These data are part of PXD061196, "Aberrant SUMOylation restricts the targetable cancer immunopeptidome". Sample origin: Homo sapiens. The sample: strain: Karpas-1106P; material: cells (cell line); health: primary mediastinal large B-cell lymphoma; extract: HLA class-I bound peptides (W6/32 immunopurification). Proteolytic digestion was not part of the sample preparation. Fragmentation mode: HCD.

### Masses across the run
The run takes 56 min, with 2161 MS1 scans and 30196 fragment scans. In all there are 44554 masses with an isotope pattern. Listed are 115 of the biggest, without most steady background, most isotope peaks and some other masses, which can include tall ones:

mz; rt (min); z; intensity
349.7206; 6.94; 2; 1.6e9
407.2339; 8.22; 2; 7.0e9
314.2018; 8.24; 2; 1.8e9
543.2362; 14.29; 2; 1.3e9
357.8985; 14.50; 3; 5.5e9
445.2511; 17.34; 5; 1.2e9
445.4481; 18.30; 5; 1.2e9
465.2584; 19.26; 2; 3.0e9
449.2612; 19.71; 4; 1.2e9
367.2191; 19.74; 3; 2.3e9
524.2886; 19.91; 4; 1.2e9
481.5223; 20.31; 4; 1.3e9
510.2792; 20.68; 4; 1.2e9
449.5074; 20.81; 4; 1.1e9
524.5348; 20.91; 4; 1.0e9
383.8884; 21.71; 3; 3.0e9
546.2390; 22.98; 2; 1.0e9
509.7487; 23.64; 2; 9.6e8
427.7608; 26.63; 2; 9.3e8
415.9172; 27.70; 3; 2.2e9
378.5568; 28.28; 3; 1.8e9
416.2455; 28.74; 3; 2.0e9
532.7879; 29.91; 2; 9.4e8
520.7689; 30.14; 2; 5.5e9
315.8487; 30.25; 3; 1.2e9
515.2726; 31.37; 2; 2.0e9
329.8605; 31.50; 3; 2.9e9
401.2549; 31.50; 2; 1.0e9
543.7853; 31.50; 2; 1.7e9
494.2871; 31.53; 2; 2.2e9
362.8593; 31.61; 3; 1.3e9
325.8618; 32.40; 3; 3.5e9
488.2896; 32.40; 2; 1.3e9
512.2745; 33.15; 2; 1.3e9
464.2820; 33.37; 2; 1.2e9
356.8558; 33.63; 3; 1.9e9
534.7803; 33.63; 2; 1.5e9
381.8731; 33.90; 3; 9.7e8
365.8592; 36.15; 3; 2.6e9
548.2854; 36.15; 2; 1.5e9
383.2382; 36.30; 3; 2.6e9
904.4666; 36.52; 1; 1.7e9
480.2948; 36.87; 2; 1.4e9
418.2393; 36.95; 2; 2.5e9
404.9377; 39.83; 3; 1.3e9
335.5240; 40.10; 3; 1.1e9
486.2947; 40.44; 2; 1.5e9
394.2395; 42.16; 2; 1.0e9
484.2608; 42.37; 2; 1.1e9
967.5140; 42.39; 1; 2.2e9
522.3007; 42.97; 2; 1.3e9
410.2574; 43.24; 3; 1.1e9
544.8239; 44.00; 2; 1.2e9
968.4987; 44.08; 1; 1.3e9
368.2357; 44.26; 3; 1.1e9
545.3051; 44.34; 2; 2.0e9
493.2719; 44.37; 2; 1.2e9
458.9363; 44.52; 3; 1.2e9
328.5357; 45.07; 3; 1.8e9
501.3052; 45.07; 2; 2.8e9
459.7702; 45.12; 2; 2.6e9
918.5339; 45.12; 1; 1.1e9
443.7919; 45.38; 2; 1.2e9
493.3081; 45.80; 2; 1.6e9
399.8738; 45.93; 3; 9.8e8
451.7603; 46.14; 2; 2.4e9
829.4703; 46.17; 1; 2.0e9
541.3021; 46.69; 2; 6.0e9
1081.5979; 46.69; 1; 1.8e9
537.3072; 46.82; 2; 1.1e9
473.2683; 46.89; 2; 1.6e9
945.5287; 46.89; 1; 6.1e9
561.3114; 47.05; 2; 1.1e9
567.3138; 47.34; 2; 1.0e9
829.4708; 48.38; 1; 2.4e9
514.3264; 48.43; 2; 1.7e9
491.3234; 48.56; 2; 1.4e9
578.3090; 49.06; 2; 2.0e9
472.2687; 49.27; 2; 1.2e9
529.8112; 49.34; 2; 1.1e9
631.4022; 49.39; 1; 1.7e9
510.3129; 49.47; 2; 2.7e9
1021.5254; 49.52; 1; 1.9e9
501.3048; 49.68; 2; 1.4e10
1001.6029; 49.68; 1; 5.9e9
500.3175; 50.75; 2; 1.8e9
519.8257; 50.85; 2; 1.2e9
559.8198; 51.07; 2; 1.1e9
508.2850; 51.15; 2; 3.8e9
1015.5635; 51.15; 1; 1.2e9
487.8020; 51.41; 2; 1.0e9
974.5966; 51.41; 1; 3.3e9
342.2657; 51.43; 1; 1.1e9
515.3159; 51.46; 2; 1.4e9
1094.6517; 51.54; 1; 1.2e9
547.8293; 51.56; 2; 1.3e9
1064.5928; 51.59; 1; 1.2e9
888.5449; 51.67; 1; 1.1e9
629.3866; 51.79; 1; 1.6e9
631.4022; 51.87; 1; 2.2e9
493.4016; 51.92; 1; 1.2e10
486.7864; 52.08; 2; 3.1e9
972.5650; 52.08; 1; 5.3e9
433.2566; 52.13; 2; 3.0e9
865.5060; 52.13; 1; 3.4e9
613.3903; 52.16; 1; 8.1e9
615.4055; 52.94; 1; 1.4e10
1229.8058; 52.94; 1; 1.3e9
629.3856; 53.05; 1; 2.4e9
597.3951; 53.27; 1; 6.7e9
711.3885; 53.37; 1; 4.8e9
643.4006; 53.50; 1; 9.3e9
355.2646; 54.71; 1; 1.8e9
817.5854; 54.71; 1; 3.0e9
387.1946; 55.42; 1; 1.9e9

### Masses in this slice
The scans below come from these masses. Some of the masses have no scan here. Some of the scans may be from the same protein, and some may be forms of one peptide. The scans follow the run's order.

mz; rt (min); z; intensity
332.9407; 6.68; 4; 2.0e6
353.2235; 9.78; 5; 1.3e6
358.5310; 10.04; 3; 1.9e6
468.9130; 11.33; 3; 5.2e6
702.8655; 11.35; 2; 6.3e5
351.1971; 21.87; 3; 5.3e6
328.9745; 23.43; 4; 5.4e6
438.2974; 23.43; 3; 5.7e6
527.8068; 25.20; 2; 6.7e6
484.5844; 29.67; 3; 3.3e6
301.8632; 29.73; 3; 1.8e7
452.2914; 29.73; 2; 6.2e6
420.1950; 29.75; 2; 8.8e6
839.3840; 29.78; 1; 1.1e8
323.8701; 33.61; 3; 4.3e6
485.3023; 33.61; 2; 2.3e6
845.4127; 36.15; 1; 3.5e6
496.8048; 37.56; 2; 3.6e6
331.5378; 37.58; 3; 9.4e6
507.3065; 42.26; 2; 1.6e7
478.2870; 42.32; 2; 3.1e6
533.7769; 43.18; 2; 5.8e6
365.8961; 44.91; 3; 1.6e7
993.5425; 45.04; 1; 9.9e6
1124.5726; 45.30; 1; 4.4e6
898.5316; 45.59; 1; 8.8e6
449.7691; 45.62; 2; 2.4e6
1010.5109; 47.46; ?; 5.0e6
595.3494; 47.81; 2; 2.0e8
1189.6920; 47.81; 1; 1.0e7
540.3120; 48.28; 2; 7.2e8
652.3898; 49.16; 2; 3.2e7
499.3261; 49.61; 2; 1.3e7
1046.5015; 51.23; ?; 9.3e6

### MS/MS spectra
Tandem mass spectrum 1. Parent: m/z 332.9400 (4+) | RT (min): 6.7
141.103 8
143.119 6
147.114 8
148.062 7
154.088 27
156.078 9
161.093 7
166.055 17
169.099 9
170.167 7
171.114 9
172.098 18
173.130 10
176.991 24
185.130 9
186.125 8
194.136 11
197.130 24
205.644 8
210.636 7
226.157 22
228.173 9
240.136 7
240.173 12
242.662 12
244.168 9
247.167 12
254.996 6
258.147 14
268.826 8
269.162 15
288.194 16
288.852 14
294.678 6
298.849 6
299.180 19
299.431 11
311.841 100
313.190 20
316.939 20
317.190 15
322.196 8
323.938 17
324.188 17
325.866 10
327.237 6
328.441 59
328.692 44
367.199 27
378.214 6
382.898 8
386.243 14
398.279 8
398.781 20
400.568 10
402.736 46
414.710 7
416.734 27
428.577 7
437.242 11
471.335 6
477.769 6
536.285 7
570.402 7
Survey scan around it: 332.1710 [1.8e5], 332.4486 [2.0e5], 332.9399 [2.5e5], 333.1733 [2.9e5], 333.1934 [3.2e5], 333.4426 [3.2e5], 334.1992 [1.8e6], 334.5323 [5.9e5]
Peak assignments: nothing assigned
Call: no reliable match

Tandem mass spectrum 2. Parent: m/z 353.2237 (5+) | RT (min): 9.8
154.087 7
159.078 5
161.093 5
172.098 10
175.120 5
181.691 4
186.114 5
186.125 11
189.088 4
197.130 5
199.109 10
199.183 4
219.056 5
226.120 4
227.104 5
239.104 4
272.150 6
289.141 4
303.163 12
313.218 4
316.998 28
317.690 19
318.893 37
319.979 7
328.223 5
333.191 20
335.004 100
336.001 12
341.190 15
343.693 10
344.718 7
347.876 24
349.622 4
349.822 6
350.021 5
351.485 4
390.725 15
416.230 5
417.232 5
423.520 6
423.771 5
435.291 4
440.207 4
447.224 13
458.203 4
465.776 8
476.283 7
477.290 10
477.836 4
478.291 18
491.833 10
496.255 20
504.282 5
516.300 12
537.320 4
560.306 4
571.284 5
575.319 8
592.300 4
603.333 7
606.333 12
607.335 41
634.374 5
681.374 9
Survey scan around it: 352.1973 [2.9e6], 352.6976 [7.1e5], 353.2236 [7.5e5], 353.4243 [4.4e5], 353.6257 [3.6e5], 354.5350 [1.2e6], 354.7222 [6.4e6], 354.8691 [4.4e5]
Peak assignments: nothing assigned
Call: not identified

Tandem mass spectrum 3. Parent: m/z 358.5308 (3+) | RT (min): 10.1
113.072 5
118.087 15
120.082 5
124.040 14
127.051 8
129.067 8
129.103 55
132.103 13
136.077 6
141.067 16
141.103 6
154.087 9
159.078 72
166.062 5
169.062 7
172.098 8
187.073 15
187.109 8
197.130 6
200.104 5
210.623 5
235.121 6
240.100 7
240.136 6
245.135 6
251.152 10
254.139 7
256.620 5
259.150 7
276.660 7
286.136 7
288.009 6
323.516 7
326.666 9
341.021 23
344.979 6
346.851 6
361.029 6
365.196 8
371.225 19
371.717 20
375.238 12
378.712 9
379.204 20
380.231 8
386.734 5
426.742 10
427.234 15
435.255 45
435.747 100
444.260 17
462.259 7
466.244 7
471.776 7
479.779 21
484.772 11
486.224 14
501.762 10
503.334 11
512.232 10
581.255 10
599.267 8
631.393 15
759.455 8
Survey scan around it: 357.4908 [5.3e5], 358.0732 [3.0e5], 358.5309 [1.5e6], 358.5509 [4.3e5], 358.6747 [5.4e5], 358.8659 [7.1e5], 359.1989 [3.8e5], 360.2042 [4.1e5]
Peak assignments:
- 132.103: y1
- 375.238: y3
- 503.334: y4
- 631.393: y5
- 759.455: y6
- 380.231: y6^2+
- 444.260: y7^2+
- 479.779: y8^2+
- 187.073: b2
- 371.225: y6-H2O^2+
- 371.717: y6-NH3^2+
- 435.255: y7-H2O^2+
- 435.747: y7-NH3^2+
- 169.062: b2-H2O
- 159.078: a2
- 200.104: int. AQ
Call: DAQQQKRSI
Probability correct: 99%

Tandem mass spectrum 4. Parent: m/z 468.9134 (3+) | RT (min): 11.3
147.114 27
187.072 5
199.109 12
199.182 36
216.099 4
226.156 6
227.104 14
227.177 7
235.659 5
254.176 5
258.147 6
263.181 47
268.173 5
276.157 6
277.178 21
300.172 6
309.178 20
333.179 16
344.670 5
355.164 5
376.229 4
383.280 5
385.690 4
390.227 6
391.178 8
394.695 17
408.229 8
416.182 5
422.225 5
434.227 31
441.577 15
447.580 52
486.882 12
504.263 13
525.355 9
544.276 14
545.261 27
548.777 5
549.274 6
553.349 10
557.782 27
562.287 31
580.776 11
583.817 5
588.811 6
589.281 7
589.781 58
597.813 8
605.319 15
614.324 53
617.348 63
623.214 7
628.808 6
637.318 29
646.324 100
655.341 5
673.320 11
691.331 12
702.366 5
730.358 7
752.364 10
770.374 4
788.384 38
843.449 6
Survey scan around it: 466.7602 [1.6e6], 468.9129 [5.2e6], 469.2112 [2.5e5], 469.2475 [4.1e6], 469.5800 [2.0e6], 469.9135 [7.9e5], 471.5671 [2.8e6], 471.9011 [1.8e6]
Peak assignments:
- 147.114: y1
- 276.157: y2
- 333.179: y3
- 434.227: y4
- 562.287: y5
- 691.331: y6
- 788.384: y7
- 394.695: y7^2+
- 589.781: y10^2+
- 646.324: y11^2+
- 227.177: b2
- 383.280: b3
- 235.659: b4^2+
- 617.348: b5
- 309.178: b5^2+
- 843.449: b7
- 422.225: b7^2+
- 258.147: y2-H2O
- 544.276: y5-H2O
- 545.261: y5-NH3
- 673.320: y6-H2O
- 770.374: y7-H2O
- 385.690: y7-H2O^2+
- 557.782: y10-CH4SO^2+
- 580.776: y10-H2O^2+
- 614.324: y11-CH4SO^2+
- 637.318: y11-H2O^2+
- 553.349: b5-CH4SO
- 300.172: b5-H2O^2+
- 199.182: a2
- 447.580: p-CH4SO^3+
- 187.072: int. GE
- 199.109: int. PE-CO
- 227.104: int. PE
- 355.164: int. PEQ
- 391.178: int. RSM[Oxidation]
- 416.182: int. EQTG
- 504.263: int. IRSM[Oxidation]
Call: IIRSM[Oxidation]PEQTGEK
Probability correct: 99%

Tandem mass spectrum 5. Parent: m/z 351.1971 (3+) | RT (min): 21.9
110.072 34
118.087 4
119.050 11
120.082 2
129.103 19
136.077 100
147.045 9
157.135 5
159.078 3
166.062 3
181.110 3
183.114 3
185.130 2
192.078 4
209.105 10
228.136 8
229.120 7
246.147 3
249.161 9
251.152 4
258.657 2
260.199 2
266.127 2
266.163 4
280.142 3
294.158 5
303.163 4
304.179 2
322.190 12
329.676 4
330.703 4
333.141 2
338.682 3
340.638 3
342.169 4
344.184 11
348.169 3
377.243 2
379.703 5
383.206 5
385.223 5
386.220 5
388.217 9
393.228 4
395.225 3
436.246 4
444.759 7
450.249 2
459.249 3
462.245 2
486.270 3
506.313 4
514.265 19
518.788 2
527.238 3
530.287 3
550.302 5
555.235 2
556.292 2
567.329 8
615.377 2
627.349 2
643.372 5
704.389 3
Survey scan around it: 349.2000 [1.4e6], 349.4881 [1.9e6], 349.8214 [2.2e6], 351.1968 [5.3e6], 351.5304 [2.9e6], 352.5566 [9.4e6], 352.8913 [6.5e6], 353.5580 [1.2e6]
Peak assignments:
- 118.087: y1
- 246.147: y2
- 383.206: y3
- 567.329: y5
- 704.389: y6
- 388.217: y7^2+
- 444.759: y8^2+
- 556.292: b5
- 228.136: y2-H2O
- 229.120: y2-NH3
- 550.302: y5-NH3
- 344.184: y6-NH3^2+
- 379.703: y7-NH3^2+
- 436.246: y8-NH3^2+
- 249.161: a2
- 157.135: int. LA-CO
- 181.110: int. AH-CO
- 185.130: int. LA
- 209.105: int. AH
- 251.152: int. IH
- 266.127: int. HQ
- 280.142: int. AHA
- 322.190: int. LAH
- 393.228: int. LAHA
- 450.249: int. AIHQ
- 459.249: int. HAIH
- 110.072: H immonium
- 136.077: Y immonium
Call: YLAHAIHQV
Probability correct: 99%

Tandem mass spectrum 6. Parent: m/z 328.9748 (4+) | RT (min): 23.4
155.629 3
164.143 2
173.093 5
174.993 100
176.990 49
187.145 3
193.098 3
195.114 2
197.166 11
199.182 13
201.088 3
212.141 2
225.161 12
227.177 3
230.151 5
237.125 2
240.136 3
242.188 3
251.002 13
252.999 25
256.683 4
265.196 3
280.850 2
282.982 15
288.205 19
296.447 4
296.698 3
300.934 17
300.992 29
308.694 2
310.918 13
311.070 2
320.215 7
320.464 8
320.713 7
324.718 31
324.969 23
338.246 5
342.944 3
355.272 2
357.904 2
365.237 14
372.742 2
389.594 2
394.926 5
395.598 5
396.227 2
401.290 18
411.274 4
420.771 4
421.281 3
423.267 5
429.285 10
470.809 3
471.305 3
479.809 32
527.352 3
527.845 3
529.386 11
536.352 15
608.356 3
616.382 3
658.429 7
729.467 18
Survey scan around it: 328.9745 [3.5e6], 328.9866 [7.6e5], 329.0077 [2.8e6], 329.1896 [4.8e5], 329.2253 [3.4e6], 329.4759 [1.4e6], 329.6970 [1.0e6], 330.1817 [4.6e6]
Peak assignments:
- 288.205: y2
- 401.290: y3
- 529.386: y4
- 265.196: y4^2+
- 658.429: y5
- 729.467: y6
- 365.237: y6^2+
- 429.285: y7^2+
- 479.809: y8^2+
- 536.352: y9^2+
- 357.904: y9^3+
- 395.598: y10^3+
- 242.188: b2
- 355.272: b3
- 256.683: y4-NH3^2+
- 320.713: y5-H2O^2+
- 420.771: y7-NH3^2+
- 470.809: y8-H2O^2+
- 225.161: b2-NH3
- 338.246: b3-NH3
- 324.718: p-NH3^4+
- 324.969: p-NH3^4+ M+1
Call: KLITKAEKIRL
Probability correct: 99%

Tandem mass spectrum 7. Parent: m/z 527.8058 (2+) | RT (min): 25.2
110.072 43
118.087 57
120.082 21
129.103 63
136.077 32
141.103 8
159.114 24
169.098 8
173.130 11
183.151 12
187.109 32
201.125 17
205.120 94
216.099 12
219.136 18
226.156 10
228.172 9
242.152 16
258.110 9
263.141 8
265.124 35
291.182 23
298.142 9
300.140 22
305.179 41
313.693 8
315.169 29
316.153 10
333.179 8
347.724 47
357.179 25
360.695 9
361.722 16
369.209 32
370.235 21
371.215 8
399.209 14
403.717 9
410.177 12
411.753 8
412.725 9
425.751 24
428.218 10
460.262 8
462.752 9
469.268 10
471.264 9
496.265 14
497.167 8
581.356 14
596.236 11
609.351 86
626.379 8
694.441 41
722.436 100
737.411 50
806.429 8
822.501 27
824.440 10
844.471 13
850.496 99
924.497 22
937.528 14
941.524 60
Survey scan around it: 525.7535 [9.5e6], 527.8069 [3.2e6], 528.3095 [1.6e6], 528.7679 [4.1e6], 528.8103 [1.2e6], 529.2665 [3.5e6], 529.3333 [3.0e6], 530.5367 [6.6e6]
Peak assignments:
- 118.087: y1
- 205.120: y2
- 333.179: y3
- 844.471: y7
- 941.524: y8
- 471.264: y8^2+
- 609.351: b5
- 305.179: b5^2+
- 722.436: b6
- 361.722: b6^2+
- 850.496: b7
- 425.751: b7^2+
- 937.528: b8
- 469.268: b8^2+
- 187.109: y2-H2O
- 315.169: y3-H2O
- 316.153: y3-NH3
- 924.497: y8-NH3
- 462.752: y8-NH3^2+
- 460.262: b8-H2O^2+
- 183.151: a2
- 581.356: a5
- 694.441: a6
- 822.501: a7
- 216.099: int. QS
- 242.152: int. QL
- 496.265: int. PRNQ
- 737.411: int. PRNQLQ
Call: IPRNQLQSV
Probability correct: 99%

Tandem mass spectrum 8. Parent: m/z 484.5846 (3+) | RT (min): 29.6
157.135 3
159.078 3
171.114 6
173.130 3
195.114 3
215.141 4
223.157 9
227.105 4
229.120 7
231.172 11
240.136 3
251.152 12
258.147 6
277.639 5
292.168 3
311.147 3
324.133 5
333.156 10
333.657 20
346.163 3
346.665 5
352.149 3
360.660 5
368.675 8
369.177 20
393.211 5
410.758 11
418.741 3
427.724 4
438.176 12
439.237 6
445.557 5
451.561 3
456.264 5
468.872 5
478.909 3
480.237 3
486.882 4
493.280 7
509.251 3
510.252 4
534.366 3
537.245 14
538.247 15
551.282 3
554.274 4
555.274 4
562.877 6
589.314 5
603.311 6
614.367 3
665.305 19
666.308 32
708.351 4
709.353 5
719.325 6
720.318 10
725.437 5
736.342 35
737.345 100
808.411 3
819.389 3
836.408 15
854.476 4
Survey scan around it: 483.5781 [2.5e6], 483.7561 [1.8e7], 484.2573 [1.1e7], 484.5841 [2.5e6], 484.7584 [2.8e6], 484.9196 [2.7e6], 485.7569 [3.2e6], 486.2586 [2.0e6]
Peak assignments:
- 480.237: y8^2+
- 251.152: b2
- 493.280: b4
- 603.311: b10^2+
- 229.120: y2-H2O
- 737.345: y6-H2O
- 369.177: y6-H2O^2+
- 808.411: b7-H2O
- 223.157: a2
- 478.909: p-NH3^3+
Call: HLLEFGEKNHEV
Probability correct: 80%
Other contenders: something unlisted, 20%

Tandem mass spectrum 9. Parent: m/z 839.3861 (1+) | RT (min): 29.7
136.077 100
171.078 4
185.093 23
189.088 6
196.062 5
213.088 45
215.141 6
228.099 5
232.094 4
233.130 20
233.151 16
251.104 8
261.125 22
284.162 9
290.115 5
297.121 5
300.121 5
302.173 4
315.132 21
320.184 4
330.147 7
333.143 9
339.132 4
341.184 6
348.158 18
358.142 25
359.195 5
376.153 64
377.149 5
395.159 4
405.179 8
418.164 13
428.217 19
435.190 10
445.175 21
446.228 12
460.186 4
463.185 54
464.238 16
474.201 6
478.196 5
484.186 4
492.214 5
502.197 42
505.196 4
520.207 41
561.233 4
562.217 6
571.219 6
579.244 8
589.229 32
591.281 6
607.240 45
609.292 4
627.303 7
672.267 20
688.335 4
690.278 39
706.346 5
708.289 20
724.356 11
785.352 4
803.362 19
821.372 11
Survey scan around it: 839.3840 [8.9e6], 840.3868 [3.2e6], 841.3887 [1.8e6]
Peak assignments:
- 233.151: y2
- 320.184: y3
- 464.238: y5
- 627.303: y6
- 724.356: y7
- 213.088: b2
- 376.153: b3
- 463.185: b4
- 520.207: b5
- 607.240: b6
- 708.289: b7
- 215.141: y2-H2O
- 302.173: y3-H2O
- 359.195: y4-H2O
- 446.228: y5-H2O
- 609.292: y6-H2O
- 706.346: y7-H2O
- 445.175: b4-H2O
- 502.197: b5-H2O
- 589.229: b6-H2O
- 690.278: b7-H2O
- 185.093: a2
- 348.158: a3
- 435.190: a4
- 492.214: a5
- 579.244: a6
- 821.372: p-H2O
- 171.078: int. ST-H2O
- 189.088: int. ST
- 232.094: int. SGS
- 233.130: int. PY-CO
- 251.104: int. YS
- 261.125: int. PY
- 333.143: int. SGST
- 395.159: int. YSGS
- 405.179: int. PYSG
- 136.077: Y immonium
Call: DPYSGSTI
Probability correct: 99%

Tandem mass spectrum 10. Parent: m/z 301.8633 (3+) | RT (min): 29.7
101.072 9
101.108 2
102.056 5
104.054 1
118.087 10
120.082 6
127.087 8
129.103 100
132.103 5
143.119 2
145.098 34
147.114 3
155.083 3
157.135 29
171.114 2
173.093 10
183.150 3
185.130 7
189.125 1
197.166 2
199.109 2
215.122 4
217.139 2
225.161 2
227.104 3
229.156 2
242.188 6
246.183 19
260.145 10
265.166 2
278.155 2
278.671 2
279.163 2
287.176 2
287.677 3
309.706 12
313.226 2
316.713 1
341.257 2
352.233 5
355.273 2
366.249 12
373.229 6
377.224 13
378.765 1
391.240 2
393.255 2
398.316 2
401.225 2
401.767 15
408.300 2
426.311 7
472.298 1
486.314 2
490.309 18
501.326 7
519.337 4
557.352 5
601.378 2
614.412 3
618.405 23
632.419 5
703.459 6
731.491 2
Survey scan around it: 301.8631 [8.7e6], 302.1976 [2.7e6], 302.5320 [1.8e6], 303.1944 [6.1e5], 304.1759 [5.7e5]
Peak assignments:
- 118.087: y1
- 246.183: y2
- 377.224: y3
- 490.309: y4
- 618.405: y5
- 309.706: y5^2+
- 731.491: y6
- 366.249: y6^2+
- 401.767: y7^2+
- 173.093: b2
- 229.156: y2-NH3
- 472.298: y4-H2O
- 601.378: y5-NH3
- 393.255: y7-NH3^2+
- 155.083: b2-H2O
- 145.098: a2
- 313.226: int. ALK
- 355.273: int. LKI
- 373.229: int. KIM
- 426.311: int. ALKI
- 486.314: int. LKIM
- 501.326: int. KIMK
- 101.108: K immonium
- 104.054: M immonium
Call: TALKIMKV
Probability correct: 95%

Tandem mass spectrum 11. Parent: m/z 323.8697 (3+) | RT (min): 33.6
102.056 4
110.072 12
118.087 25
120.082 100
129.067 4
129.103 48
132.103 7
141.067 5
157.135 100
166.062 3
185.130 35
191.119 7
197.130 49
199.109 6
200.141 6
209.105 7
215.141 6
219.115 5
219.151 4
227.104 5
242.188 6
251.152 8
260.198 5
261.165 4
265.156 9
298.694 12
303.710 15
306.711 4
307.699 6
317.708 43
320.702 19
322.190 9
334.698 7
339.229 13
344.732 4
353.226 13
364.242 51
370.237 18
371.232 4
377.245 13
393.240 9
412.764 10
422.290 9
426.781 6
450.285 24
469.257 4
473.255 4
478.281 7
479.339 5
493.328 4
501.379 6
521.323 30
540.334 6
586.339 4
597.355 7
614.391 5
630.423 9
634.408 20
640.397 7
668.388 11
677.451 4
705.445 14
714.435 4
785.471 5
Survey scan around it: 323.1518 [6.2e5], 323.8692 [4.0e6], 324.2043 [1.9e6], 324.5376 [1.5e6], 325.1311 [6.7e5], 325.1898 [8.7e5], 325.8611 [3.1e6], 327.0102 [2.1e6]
Peak assignments:
- 118.087: y1
- 265.156: y2
- 473.255: y4
- 586.339: y5
- 714.435: y6
- 785.471: y7
- 393.240: y7^2+
- 185.130: b2
- 634.408: b6
- 317.708: b6^2+
- 705.445: b7
- 353.226: b7^2+
- 479.339: b5-H2O
- 157.135: a2
- 677.451: a7
- 191.119: int. AF-CO
- 200.141: int. AK
- 209.105: int. HA
- 219.115: int. AF
- 242.188: int. KI
- 251.152: int. IH
- 322.190: int. IHA
- 450.285: int. AKIH
- 469.257: int. IHAF
- 110.072: H immonium
- 120.082: F immonium
Call: ALAKIHAFV
Probability correct: 99%

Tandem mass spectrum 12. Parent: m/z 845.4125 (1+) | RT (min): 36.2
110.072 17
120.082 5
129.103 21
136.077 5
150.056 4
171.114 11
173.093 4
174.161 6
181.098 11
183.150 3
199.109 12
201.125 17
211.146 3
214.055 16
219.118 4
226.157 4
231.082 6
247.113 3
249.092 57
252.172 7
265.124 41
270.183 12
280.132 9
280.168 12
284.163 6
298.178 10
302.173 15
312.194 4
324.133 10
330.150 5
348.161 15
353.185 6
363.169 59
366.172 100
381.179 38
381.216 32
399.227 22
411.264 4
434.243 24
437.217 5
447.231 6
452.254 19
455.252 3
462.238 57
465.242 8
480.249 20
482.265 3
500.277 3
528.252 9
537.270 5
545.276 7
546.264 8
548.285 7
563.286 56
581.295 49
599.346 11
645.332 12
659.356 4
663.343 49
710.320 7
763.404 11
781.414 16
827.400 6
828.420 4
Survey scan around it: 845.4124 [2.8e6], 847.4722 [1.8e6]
Peak assignments:
- 265.124: y2
- 366.172: y3
- 465.242: y4
- 663.343: y6
- 280.132: b3
- 381.179: b4
- 480.249: b5
- 581.295: b6
- 201.125: y2-CH4SO
- 247.113: y2-H2O
- 302.173: y3-CH4SO
- 348.161: y3-H2O
- 447.231: y4-H2O
- 599.346: y6-CH4SO
- 645.332: y6-H2O
- 363.169: b4-H2O
- 462.238: b5-H2O
- 563.286: b6-H2O
- 710.320: b7-H2O
- 353.185: a4
- 452.254: a5
- 781.414: p-CH4SO
- 827.400: p-H2O
- 171.114: int. PT-CO
- 181.098: int. PT-H2O
- 199.109: int. PT
- 231.082: int. TM[Oxidation]-H2O
- 249.092: int. TM[Oxidation]
- 280.168: int. PTV-H2O
- 298.178: int. PTV
- 399.227: int. PTVT
- 546.264: int. PTVTM[Oxidation]
Call: [Gln->pyro-Glu]-QAPTVTM[Oxidation]V
Probability correct: 99%

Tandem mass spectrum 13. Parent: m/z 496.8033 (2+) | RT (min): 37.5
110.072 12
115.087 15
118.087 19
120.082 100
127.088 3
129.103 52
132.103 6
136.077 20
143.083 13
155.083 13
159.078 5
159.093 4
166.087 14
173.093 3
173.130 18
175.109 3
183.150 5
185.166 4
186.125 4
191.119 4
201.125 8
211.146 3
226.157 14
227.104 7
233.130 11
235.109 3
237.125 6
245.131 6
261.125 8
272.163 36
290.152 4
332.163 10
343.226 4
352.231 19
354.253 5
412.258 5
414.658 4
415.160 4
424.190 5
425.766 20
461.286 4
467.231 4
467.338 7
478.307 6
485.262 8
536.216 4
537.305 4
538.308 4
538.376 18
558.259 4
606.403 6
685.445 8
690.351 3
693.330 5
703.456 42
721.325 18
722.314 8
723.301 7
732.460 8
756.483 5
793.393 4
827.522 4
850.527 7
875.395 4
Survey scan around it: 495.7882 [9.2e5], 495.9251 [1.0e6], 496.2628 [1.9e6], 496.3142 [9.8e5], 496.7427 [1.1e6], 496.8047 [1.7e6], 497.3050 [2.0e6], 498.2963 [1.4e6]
Peak assignments:
- 166.087: y1
- 237.125: y2
- 478.307: y4
- 606.403: y5
- 703.456: y6
- 352.231: y6^2+
- 850.527: y7
- 425.766: y7^2+
- 461.286: y8^2+
- 143.083: b2
- 290.152: b3
- 756.483: b7
- 827.522: b8
- 115.087: a2
- 354.253: int. PKK
- 467.338: int. PKKL
- 538.376: int. PKKLA
- 120.082: F immonium
Call: AAFPKKLAF
Probability correct: 99%

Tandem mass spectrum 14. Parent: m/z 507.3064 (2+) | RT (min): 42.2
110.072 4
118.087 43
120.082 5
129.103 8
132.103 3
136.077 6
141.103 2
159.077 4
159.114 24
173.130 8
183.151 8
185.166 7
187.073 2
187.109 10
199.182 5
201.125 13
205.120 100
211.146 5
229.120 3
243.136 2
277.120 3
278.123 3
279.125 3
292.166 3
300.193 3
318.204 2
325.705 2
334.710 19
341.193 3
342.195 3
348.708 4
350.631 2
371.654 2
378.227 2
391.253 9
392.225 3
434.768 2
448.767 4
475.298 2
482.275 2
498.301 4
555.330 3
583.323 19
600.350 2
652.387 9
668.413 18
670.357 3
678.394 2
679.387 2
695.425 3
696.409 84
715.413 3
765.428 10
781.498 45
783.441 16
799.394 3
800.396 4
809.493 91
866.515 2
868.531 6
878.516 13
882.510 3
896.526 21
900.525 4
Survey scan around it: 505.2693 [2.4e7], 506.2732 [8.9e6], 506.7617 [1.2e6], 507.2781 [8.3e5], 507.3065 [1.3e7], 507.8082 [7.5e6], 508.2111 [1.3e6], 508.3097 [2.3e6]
Peak assignments:
- 118.087: y1
- 205.120: y2
- 318.204: y3
- 900.525: y8
- 211.146: b2
- 482.275: b4
- 583.323: b5
- 292.166: b5^2+
- 696.409: b6
- 348.708: b6^2+
- 809.493: b7
- 896.526: b8
- 448.767: b8^2+
- 187.109: y2-H2O
- 300.193: y3-H2O
- 882.510: y8-H2O
- 678.394: b6-H2O
- 679.387: b6-NH3
- 878.516: b8-H2O
- 183.151: a2
- 555.330: a5
- 668.413: a6
- 781.498: a7
- 868.531: a8
- 498.301: p-H2O^2+
- 173.130: int. LS-CO
- 201.125: int. LS
Call: LPRDTLLSV
Probability correct: 99%

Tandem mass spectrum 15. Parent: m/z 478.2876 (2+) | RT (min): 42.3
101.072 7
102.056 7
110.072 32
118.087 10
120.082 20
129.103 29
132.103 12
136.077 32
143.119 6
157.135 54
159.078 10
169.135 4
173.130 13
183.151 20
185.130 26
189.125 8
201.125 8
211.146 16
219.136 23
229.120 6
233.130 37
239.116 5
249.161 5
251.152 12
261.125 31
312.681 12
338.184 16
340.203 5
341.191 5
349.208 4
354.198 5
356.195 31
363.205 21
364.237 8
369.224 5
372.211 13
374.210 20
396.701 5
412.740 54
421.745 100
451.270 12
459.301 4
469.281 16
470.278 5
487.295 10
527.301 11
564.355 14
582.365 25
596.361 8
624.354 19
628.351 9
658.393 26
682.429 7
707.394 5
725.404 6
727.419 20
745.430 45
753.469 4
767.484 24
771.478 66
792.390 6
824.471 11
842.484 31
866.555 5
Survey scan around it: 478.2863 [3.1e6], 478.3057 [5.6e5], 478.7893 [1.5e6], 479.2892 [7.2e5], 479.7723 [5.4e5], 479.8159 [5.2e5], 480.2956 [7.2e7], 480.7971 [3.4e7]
Peak assignments:
- 118.087: y1
- 219.136: y2
- 356.195: y3
- 469.281: y4
- 582.365: y5
- 745.430: y6
- 842.484: y7
- 421.745: y7^2+
- 211.146: b2
- 374.210: b3
- 487.295: b4
- 369.224: b6^2+
- 201.125: y2-H2O
- 338.184: y3-H2O
- 451.270: y4-H2O
- 564.355: y5-H2O
- 727.419: y6-H2O
- 824.471: y7-H2O
- 412.740: y7-H2O^2+
- 183.151: a2
- 459.301: a4
- 233.130: int. PY-CO
- 239.116: int. HT
- 251.152: int. IH
- 261.125: int. PY
- 364.237: int. IIH
- 527.301: int. YIIH
- 624.354: int. PYIIH
- 725.404: int. PYIIHT
- 110.072: H immonium
- 136.077: Y immonium
Call: IPYIIHTV
Probability correct: 99%

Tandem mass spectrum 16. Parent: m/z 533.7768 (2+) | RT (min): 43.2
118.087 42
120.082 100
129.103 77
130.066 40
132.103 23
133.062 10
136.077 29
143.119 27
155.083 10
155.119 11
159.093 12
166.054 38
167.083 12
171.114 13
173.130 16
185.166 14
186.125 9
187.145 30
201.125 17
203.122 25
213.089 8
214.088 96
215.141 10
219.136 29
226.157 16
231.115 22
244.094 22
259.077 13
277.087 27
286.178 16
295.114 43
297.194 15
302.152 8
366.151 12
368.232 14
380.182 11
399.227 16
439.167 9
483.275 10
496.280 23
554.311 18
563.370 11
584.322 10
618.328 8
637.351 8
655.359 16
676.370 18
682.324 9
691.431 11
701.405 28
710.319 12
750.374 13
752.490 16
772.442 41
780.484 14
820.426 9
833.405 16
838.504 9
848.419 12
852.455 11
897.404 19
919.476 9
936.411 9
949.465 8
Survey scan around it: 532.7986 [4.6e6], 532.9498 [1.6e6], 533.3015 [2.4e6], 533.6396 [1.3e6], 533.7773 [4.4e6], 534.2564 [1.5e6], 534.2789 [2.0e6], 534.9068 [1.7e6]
Peak assignments:
- 118.087: y1
- 219.136: y2
- 701.405: y6
- 772.442: y7
- 919.476: y8
- 295.114: b2
- 366.151: b3
- 848.419: b7
- 949.465: b8
- 201.125: y2-H2O
- 231.115: b2-CH4SO
- 302.152: b3-CH4SO
- 820.426: a7
- 297.194: int. APK
- 368.232: int. APKA
- 483.275: int. PKAW
- 584.322: int. PKAWT
- 120.082: F immonium
- 159.093: W immonium
Call: FM[Oxidation]APKAWTV
Probability correct: 99%

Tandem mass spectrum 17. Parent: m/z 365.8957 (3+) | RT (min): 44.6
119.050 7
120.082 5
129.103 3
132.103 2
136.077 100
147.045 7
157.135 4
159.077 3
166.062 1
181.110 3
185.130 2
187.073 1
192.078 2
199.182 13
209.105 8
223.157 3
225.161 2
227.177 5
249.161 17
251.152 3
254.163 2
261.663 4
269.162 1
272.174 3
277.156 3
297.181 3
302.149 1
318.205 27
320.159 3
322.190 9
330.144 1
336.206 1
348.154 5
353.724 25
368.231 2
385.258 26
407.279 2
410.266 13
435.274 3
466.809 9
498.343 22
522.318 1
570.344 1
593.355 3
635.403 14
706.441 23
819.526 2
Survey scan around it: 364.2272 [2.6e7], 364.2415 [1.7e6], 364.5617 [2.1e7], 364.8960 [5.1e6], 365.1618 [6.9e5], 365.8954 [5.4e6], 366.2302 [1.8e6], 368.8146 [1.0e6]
Peak assignments:
- 132.103: y1
- 385.258: y3
- 498.343: y4
- 635.403: y5
- 318.205: y5^2+
- 706.441: y6
- 353.724: y6^2+
- 819.526: y7
- 410.266: y7^2+
- 466.809: y8^2+
- 277.156: b2
- 368.231: y3-NH3
- 249.161: a2
- 157.135: int. IA-CO
- 181.110: int. AH-CO
- 185.130: int. IA
- 199.182: int. LI-CO
- 209.105: int. AH
- 223.157: int. HL-CO
- 227.177: int. LI
- 251.152: int. HL
- 254.163: int. PR
- 322.190: int. IAH
- 435.274: int. LIAH
- 136.077: Y immonium
Call: YLIAHLPRL
Probability correct: 85%
Other contenders: LYLIAHLPR, 10%
Different peptides fit this precursor.

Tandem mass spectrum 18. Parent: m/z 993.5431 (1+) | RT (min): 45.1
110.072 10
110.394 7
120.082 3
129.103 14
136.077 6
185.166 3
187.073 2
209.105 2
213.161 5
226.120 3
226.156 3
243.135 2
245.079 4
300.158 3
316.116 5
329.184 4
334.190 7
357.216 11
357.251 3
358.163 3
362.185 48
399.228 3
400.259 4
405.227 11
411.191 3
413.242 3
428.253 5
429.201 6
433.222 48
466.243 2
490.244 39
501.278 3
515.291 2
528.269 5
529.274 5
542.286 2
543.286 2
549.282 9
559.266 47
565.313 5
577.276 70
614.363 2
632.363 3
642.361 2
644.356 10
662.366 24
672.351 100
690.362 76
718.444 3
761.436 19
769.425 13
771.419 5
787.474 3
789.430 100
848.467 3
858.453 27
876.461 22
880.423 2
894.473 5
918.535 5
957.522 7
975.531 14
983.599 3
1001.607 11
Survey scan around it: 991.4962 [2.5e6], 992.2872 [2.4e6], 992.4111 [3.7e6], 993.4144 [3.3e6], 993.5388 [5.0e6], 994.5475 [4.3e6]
Peak assignments:
- 632.363: y7
- 769.425: y8
- 362.185: b3
- 433.222: b4
- 490.244: b5
- 577.276: b6
- 690.362: b7
- 789.430: b8
- 876.461: b9
- 559.266: b6-H2O
- 672.351: b7-H2O
- 771.419: b8-H2O
- 858.453: b9-H2O
- 334.190: a3
- 405.227: a4
- 549.282: a6
- 662.366: a7
- 761.436: a8
- 848.467: a9
- 975.531: p-H2O
- 185.166: int. LV-CO
- 209.105: int. HA
- 213.161: int. LV
- 329.184: int. AGSL
- 357.216: int. GSLV
- 110.072: H immonium
Call: [Gln->pyro-Glu]-QLHAGSLVSV
Probability correct: 99%

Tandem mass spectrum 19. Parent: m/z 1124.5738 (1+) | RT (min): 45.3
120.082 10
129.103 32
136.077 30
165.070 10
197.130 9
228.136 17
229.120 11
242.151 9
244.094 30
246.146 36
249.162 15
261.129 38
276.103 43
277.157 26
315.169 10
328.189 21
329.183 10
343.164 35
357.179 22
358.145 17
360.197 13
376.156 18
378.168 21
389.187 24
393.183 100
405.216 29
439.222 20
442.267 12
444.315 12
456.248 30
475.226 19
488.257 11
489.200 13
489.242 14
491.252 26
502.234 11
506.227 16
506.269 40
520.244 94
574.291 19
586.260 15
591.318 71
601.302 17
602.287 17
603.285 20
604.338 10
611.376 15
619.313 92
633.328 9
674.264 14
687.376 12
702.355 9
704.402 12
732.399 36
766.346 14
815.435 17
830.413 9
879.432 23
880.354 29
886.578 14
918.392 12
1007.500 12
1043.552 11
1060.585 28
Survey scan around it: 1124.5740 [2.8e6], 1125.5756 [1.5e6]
Peak assignments:
- 246.146: y2
- 393.183: y3
- 506.269: y4
- 277.157: b2
- 405.216: b3
- 520.244: b4
- 619.313: b5
- 732.399: b6
- 879.432: b7
- 1007.500: b8
- 228.136: y2-H2O
- 329.183: y3-CH4SO
- 442.267: y4-CH4SO
- 488.257: y4-H2O
- 489.242: y4-NH3
- 702.355: y6-H2O
- 830.413: y7-H2O
- 502.234: b4-H2O
- 601.302: b5-H2O
- 602.287: b5-NH3
- 815.435: b7-CH4SO
- 249.162: a2
- 591.318: a5
- 704.402: a6
- 242.151: int. LQ
- 244.094: int. QD
- 261.129: int. IM[Oxidation]
- 276.103: int. M[Oxidation]Q
- 328.189: int. DVI
- 343.164: int. QDV
- 357.179: int. LQD
- 360.197: int. VIM[Oxidation]
- 389.187: int. IM[Oxidation]Q
- 456.248: int. LQDV
- 475.226: int. DVIM[Oxidation]
- 136.077: Y immonium
Call: YLQDVIM[Oxidation]QV
Probability correct: 99%

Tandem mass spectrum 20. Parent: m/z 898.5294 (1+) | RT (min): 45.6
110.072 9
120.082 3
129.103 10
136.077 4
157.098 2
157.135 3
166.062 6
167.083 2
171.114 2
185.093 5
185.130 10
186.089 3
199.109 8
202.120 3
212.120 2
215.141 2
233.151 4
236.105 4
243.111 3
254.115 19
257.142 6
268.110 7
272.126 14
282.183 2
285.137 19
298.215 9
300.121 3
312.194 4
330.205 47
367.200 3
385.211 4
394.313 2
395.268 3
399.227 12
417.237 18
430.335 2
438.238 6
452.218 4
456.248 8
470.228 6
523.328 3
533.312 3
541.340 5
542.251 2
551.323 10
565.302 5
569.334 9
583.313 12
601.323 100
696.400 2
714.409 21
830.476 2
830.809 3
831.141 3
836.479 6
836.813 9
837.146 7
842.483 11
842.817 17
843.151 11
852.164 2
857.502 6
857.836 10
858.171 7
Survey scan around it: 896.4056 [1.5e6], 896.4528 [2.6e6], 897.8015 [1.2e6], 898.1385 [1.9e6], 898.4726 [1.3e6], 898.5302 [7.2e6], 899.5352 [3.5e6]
Peak assignments:
- 233.151: y2
- 330.205: y3
- 417.237: y4
- 601.323: y6
- 714.409: y7
- 185.130: b2
- 298.215: b3
- 395.268: b4
- 569.334: b6
- 215.141: y2-H2O
- 312.194: y3-H2O
- 399.227: y4-H2O
- 583.313: y6-H2O
- 696.400: y7-H2O
- 551.323: b6-H2O
- 157.135: a2
- 541.340: a6
- 157.098: int. PS-CO
- 167.083: int. PS-H2O
- 171.114: int. PT-CO
- 185.093: int. PS
- 199.109: int. PT
- 254.115: int. PSS-H2O
- 272.126: int. PSS
- 385.211: int. LPSS
- 470.228: int. PSSPT
Call: ALLPSSPTL
Probability correct: 99%

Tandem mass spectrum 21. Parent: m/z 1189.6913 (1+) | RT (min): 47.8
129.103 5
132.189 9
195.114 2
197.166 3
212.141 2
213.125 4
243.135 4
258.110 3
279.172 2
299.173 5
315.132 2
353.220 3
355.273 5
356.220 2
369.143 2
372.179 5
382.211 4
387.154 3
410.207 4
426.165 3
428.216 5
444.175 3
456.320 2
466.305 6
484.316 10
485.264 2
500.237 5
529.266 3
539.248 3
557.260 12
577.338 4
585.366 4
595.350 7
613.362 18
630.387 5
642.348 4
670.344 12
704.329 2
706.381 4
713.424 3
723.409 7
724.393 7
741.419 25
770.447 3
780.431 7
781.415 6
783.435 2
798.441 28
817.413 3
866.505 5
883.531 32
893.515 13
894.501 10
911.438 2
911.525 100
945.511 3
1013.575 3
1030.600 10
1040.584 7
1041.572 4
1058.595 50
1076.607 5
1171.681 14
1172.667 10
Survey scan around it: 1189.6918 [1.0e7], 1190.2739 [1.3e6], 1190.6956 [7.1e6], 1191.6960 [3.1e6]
Peak assignments:
- 279.172: y2
- 577.338: y5
- 706.381: y6
- 355.273: b3
- 484.316: b4
- 613.362: b5
- 741.419: b6
- 798.441: b7
- 911.525: b8
- 1058.595: b9
- 817.413: y7-H2O
- 595.350: b5-H2O
- 723.409: b6-H2O
- 724.393: b6-NH3
- 780.431: b7-H2O
- 781.415: b7-NH3
- 893.515: b8-H2O
- 894.501: b8-NH3
- 1040.584: b9-H2O
- 1041.572: b9-NH3
- 456.320: a4
- 585.366: a5
- 713.424: a6
- 770.447: a7
- 883.531: a8
- 1030.600: a9
- 1171.681: p-H2O
- 1172.667: p-NH3
- 243.135: int. LE
- 258.110: int. EQ
- 299.173: int. QGI
- 315.132: int. EQG
- 356.220: int. LLE
- 369.143: int. EEQ-H2O
- 372.179: int. LEE
- 387.154: int. EEQ
- 428.216: int. EQGI
- 444.175: int. EEQG
- 485.264: int. LLEE
- 500.237: int. LEEQ
Call: KLLEEQGIFL
Probability correct: 99%

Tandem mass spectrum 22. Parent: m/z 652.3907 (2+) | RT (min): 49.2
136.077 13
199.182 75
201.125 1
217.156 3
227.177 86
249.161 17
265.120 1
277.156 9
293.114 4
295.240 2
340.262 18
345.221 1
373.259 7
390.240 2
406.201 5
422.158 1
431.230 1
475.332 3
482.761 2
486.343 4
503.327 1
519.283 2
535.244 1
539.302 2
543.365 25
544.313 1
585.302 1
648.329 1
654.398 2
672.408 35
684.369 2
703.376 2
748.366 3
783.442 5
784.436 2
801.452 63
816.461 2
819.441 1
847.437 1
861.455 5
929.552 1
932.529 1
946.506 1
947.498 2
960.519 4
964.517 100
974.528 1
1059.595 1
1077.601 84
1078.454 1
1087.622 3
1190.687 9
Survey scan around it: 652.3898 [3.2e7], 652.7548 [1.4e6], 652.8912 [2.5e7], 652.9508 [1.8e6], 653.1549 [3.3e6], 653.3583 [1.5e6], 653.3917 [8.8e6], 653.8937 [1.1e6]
Peak assignments:
- 217.156: y2
- 373.259: y3
- 486.343: y4
- 543.365: y5
- 672.408: y6
- 801.452: y7
- 964.517: y8
- 482.761: y8^2+
- 1077.601: y9
- 539.302: y9^2+
- 1190.687: y10
- 227.177: b2
- 340.262: b3
- 503.327: b4
- 1087.622: b9
- 544.313: b9^2+
- 654.398: y6-H2O
- 783.442: y7-H2O
- 946.506: y8-H2O
- 947.498: y8-NH3
- 1059.595: y9-H2O
- 199.182: a2
- 475.332: a4
- 249.161: int. LY-CO
- 265.120: int. YE-CO
- 277.156: int. LY
- 293.114: int. YE
- 390.240: int. LLY
- 406.201: int. LYE
- 422.158: int. YEE
- 519.283: int. LLYE
- 535.244: int. LYEE
- 136.077: Y immonium
Call: LLLYEEGLRVV
Probability correct: 99%

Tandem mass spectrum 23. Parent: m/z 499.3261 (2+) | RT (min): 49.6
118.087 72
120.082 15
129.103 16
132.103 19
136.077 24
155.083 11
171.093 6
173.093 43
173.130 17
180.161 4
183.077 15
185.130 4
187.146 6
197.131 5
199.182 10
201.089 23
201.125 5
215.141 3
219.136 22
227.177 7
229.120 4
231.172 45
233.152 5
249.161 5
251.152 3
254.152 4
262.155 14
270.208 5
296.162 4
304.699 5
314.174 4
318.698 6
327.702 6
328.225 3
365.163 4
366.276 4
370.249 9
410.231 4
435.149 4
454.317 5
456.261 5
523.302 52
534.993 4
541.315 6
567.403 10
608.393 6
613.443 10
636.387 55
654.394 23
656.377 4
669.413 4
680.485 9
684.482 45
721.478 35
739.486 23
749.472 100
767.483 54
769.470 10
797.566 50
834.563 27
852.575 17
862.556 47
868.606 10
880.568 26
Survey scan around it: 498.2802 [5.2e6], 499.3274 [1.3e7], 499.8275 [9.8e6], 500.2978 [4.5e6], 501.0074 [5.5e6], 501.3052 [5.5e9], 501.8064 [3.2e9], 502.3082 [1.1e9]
Peak assignments:
- 118.087: y1
- 231.172: y2
- 613.443: y5
- 684.482: y6
- 797.566: y7
- 868.606: y8
- 201.089: b2
- 314.174: b3
- 541.315: b5
- 654.394: b6
- 327.702: b6^2+
- 767.483: b7
- 880.568: b8
- 183.077: b2-H2O
- 296.162: b3-H2O
- 523.302: b5-H2O
- 262.155: b5-H2O^2+
- 636.387: b6-H2O
- 318.698: b6-H2O^2+
- 749.472: b7-H2O
- 862.556: b8-H2O
- 173.093: a2
- 739.486: a7
- 852.575: a8
- 185.130: int. AL
- 199.182: int. LL-CO
- 227.177: int. LL
- 454.317: int. LARL
Call: EALARLLLV
Probability correct: 99%

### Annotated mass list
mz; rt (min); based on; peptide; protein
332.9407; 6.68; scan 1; not assigned; -
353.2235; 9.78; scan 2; not assigned; -
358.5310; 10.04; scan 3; DAQQQKRSI; PLEC
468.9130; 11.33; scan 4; IIRSM[Oxidation]PEQTGEK; RPL30
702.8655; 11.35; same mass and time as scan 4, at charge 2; IIRSM[Oxidation]PEQTGEK; RPL30
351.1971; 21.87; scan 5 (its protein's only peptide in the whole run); YLAHAIHQV; GOT2 (rests on one peptide)
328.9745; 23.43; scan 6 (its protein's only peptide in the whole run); KLITKAEKIRL; LARP7 (rests on one peptide)
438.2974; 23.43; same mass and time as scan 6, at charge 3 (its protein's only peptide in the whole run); KLITKAEKIRL; LARP7 (rests on one peptide)
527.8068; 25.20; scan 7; IPRNQLQSV; UBR4
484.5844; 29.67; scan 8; HLLEFGEKNHEV (uncertain); BRF1, if the peptide is right
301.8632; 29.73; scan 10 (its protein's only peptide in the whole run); TALKIMKV; MLX (rests on one peptide)
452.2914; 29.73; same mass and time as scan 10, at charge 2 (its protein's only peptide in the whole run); TALKIMKV; MLX (rests on one peptide)
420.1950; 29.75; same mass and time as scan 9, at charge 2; DPYSGSTI; PLEC
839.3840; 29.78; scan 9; DPYSGSTI; PLEC
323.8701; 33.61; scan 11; ALAKIHAFV; CMTR1
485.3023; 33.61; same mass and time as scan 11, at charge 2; ALAKIHAFV; CMTR1
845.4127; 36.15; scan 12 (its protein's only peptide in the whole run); [Gln->pyro-Glu]-QAPTVTM[Oxidation]V; FOXK1 (rests on one peptide)
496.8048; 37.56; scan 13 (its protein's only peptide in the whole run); AAFPKKLAF; SEC22B (rests on one peptide)
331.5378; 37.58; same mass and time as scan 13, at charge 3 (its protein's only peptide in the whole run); AAFPKKLAF; SEC22B (rests on one peptide)
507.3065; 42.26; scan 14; LPRDTLLSV; CMTR1
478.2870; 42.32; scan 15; IPYIIHTV; UBR4
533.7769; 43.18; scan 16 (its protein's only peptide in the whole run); FM[Oxidation]APKAWTV; PAPSS1 (rests on one peptide)
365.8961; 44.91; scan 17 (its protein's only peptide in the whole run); YLIAHLPRL; TBCE (rests on one peptide)
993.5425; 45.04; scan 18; [Gln->pyro-Glu]-QLHAGSLVSV; MFN2
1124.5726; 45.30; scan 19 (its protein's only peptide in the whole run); YLQDVIM[Oxidation]QV; ZNF511 (rests on one peptide)
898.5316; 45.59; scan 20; ALLPSSPTL; BRF1
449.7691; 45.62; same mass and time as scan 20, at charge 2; ALLPSSPTL; BRF1
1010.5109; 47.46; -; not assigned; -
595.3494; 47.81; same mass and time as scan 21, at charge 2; KLLEEQGIFL; UBR4
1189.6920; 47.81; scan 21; KLLEEQGIFL; UBR4
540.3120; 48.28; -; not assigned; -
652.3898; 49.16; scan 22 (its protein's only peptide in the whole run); LLLYEEGLRVV; TDP1 (rests on one peptide)
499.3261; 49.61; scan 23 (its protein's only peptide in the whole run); EALARLLLV; PIK3CD (rests on one peptide)
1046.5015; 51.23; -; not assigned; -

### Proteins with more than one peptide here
- Scans 3 and 9: 2 peptides of Plectin (PLEC, Q15149). These scans cover residues 1547-1555 and 3575-3582 of its 4684 residues.
- Scans 7, 15 and 21: 3 peptides of E3 ubiquitin-protein ligase UBR4 (UBR4, Q5T4S7). These scans cover residues 92-100, 3242-3251 and 4990-4997 of its 5183 residues.
- Scans 11 and 14: 2 peptides of Cap-specific mRNA (nucleoside-2'-O-)-methyltransferase 1 (CMTR1, Q8N1G2). These scans cover residues 510-518 and 631-639 of its 835 residues.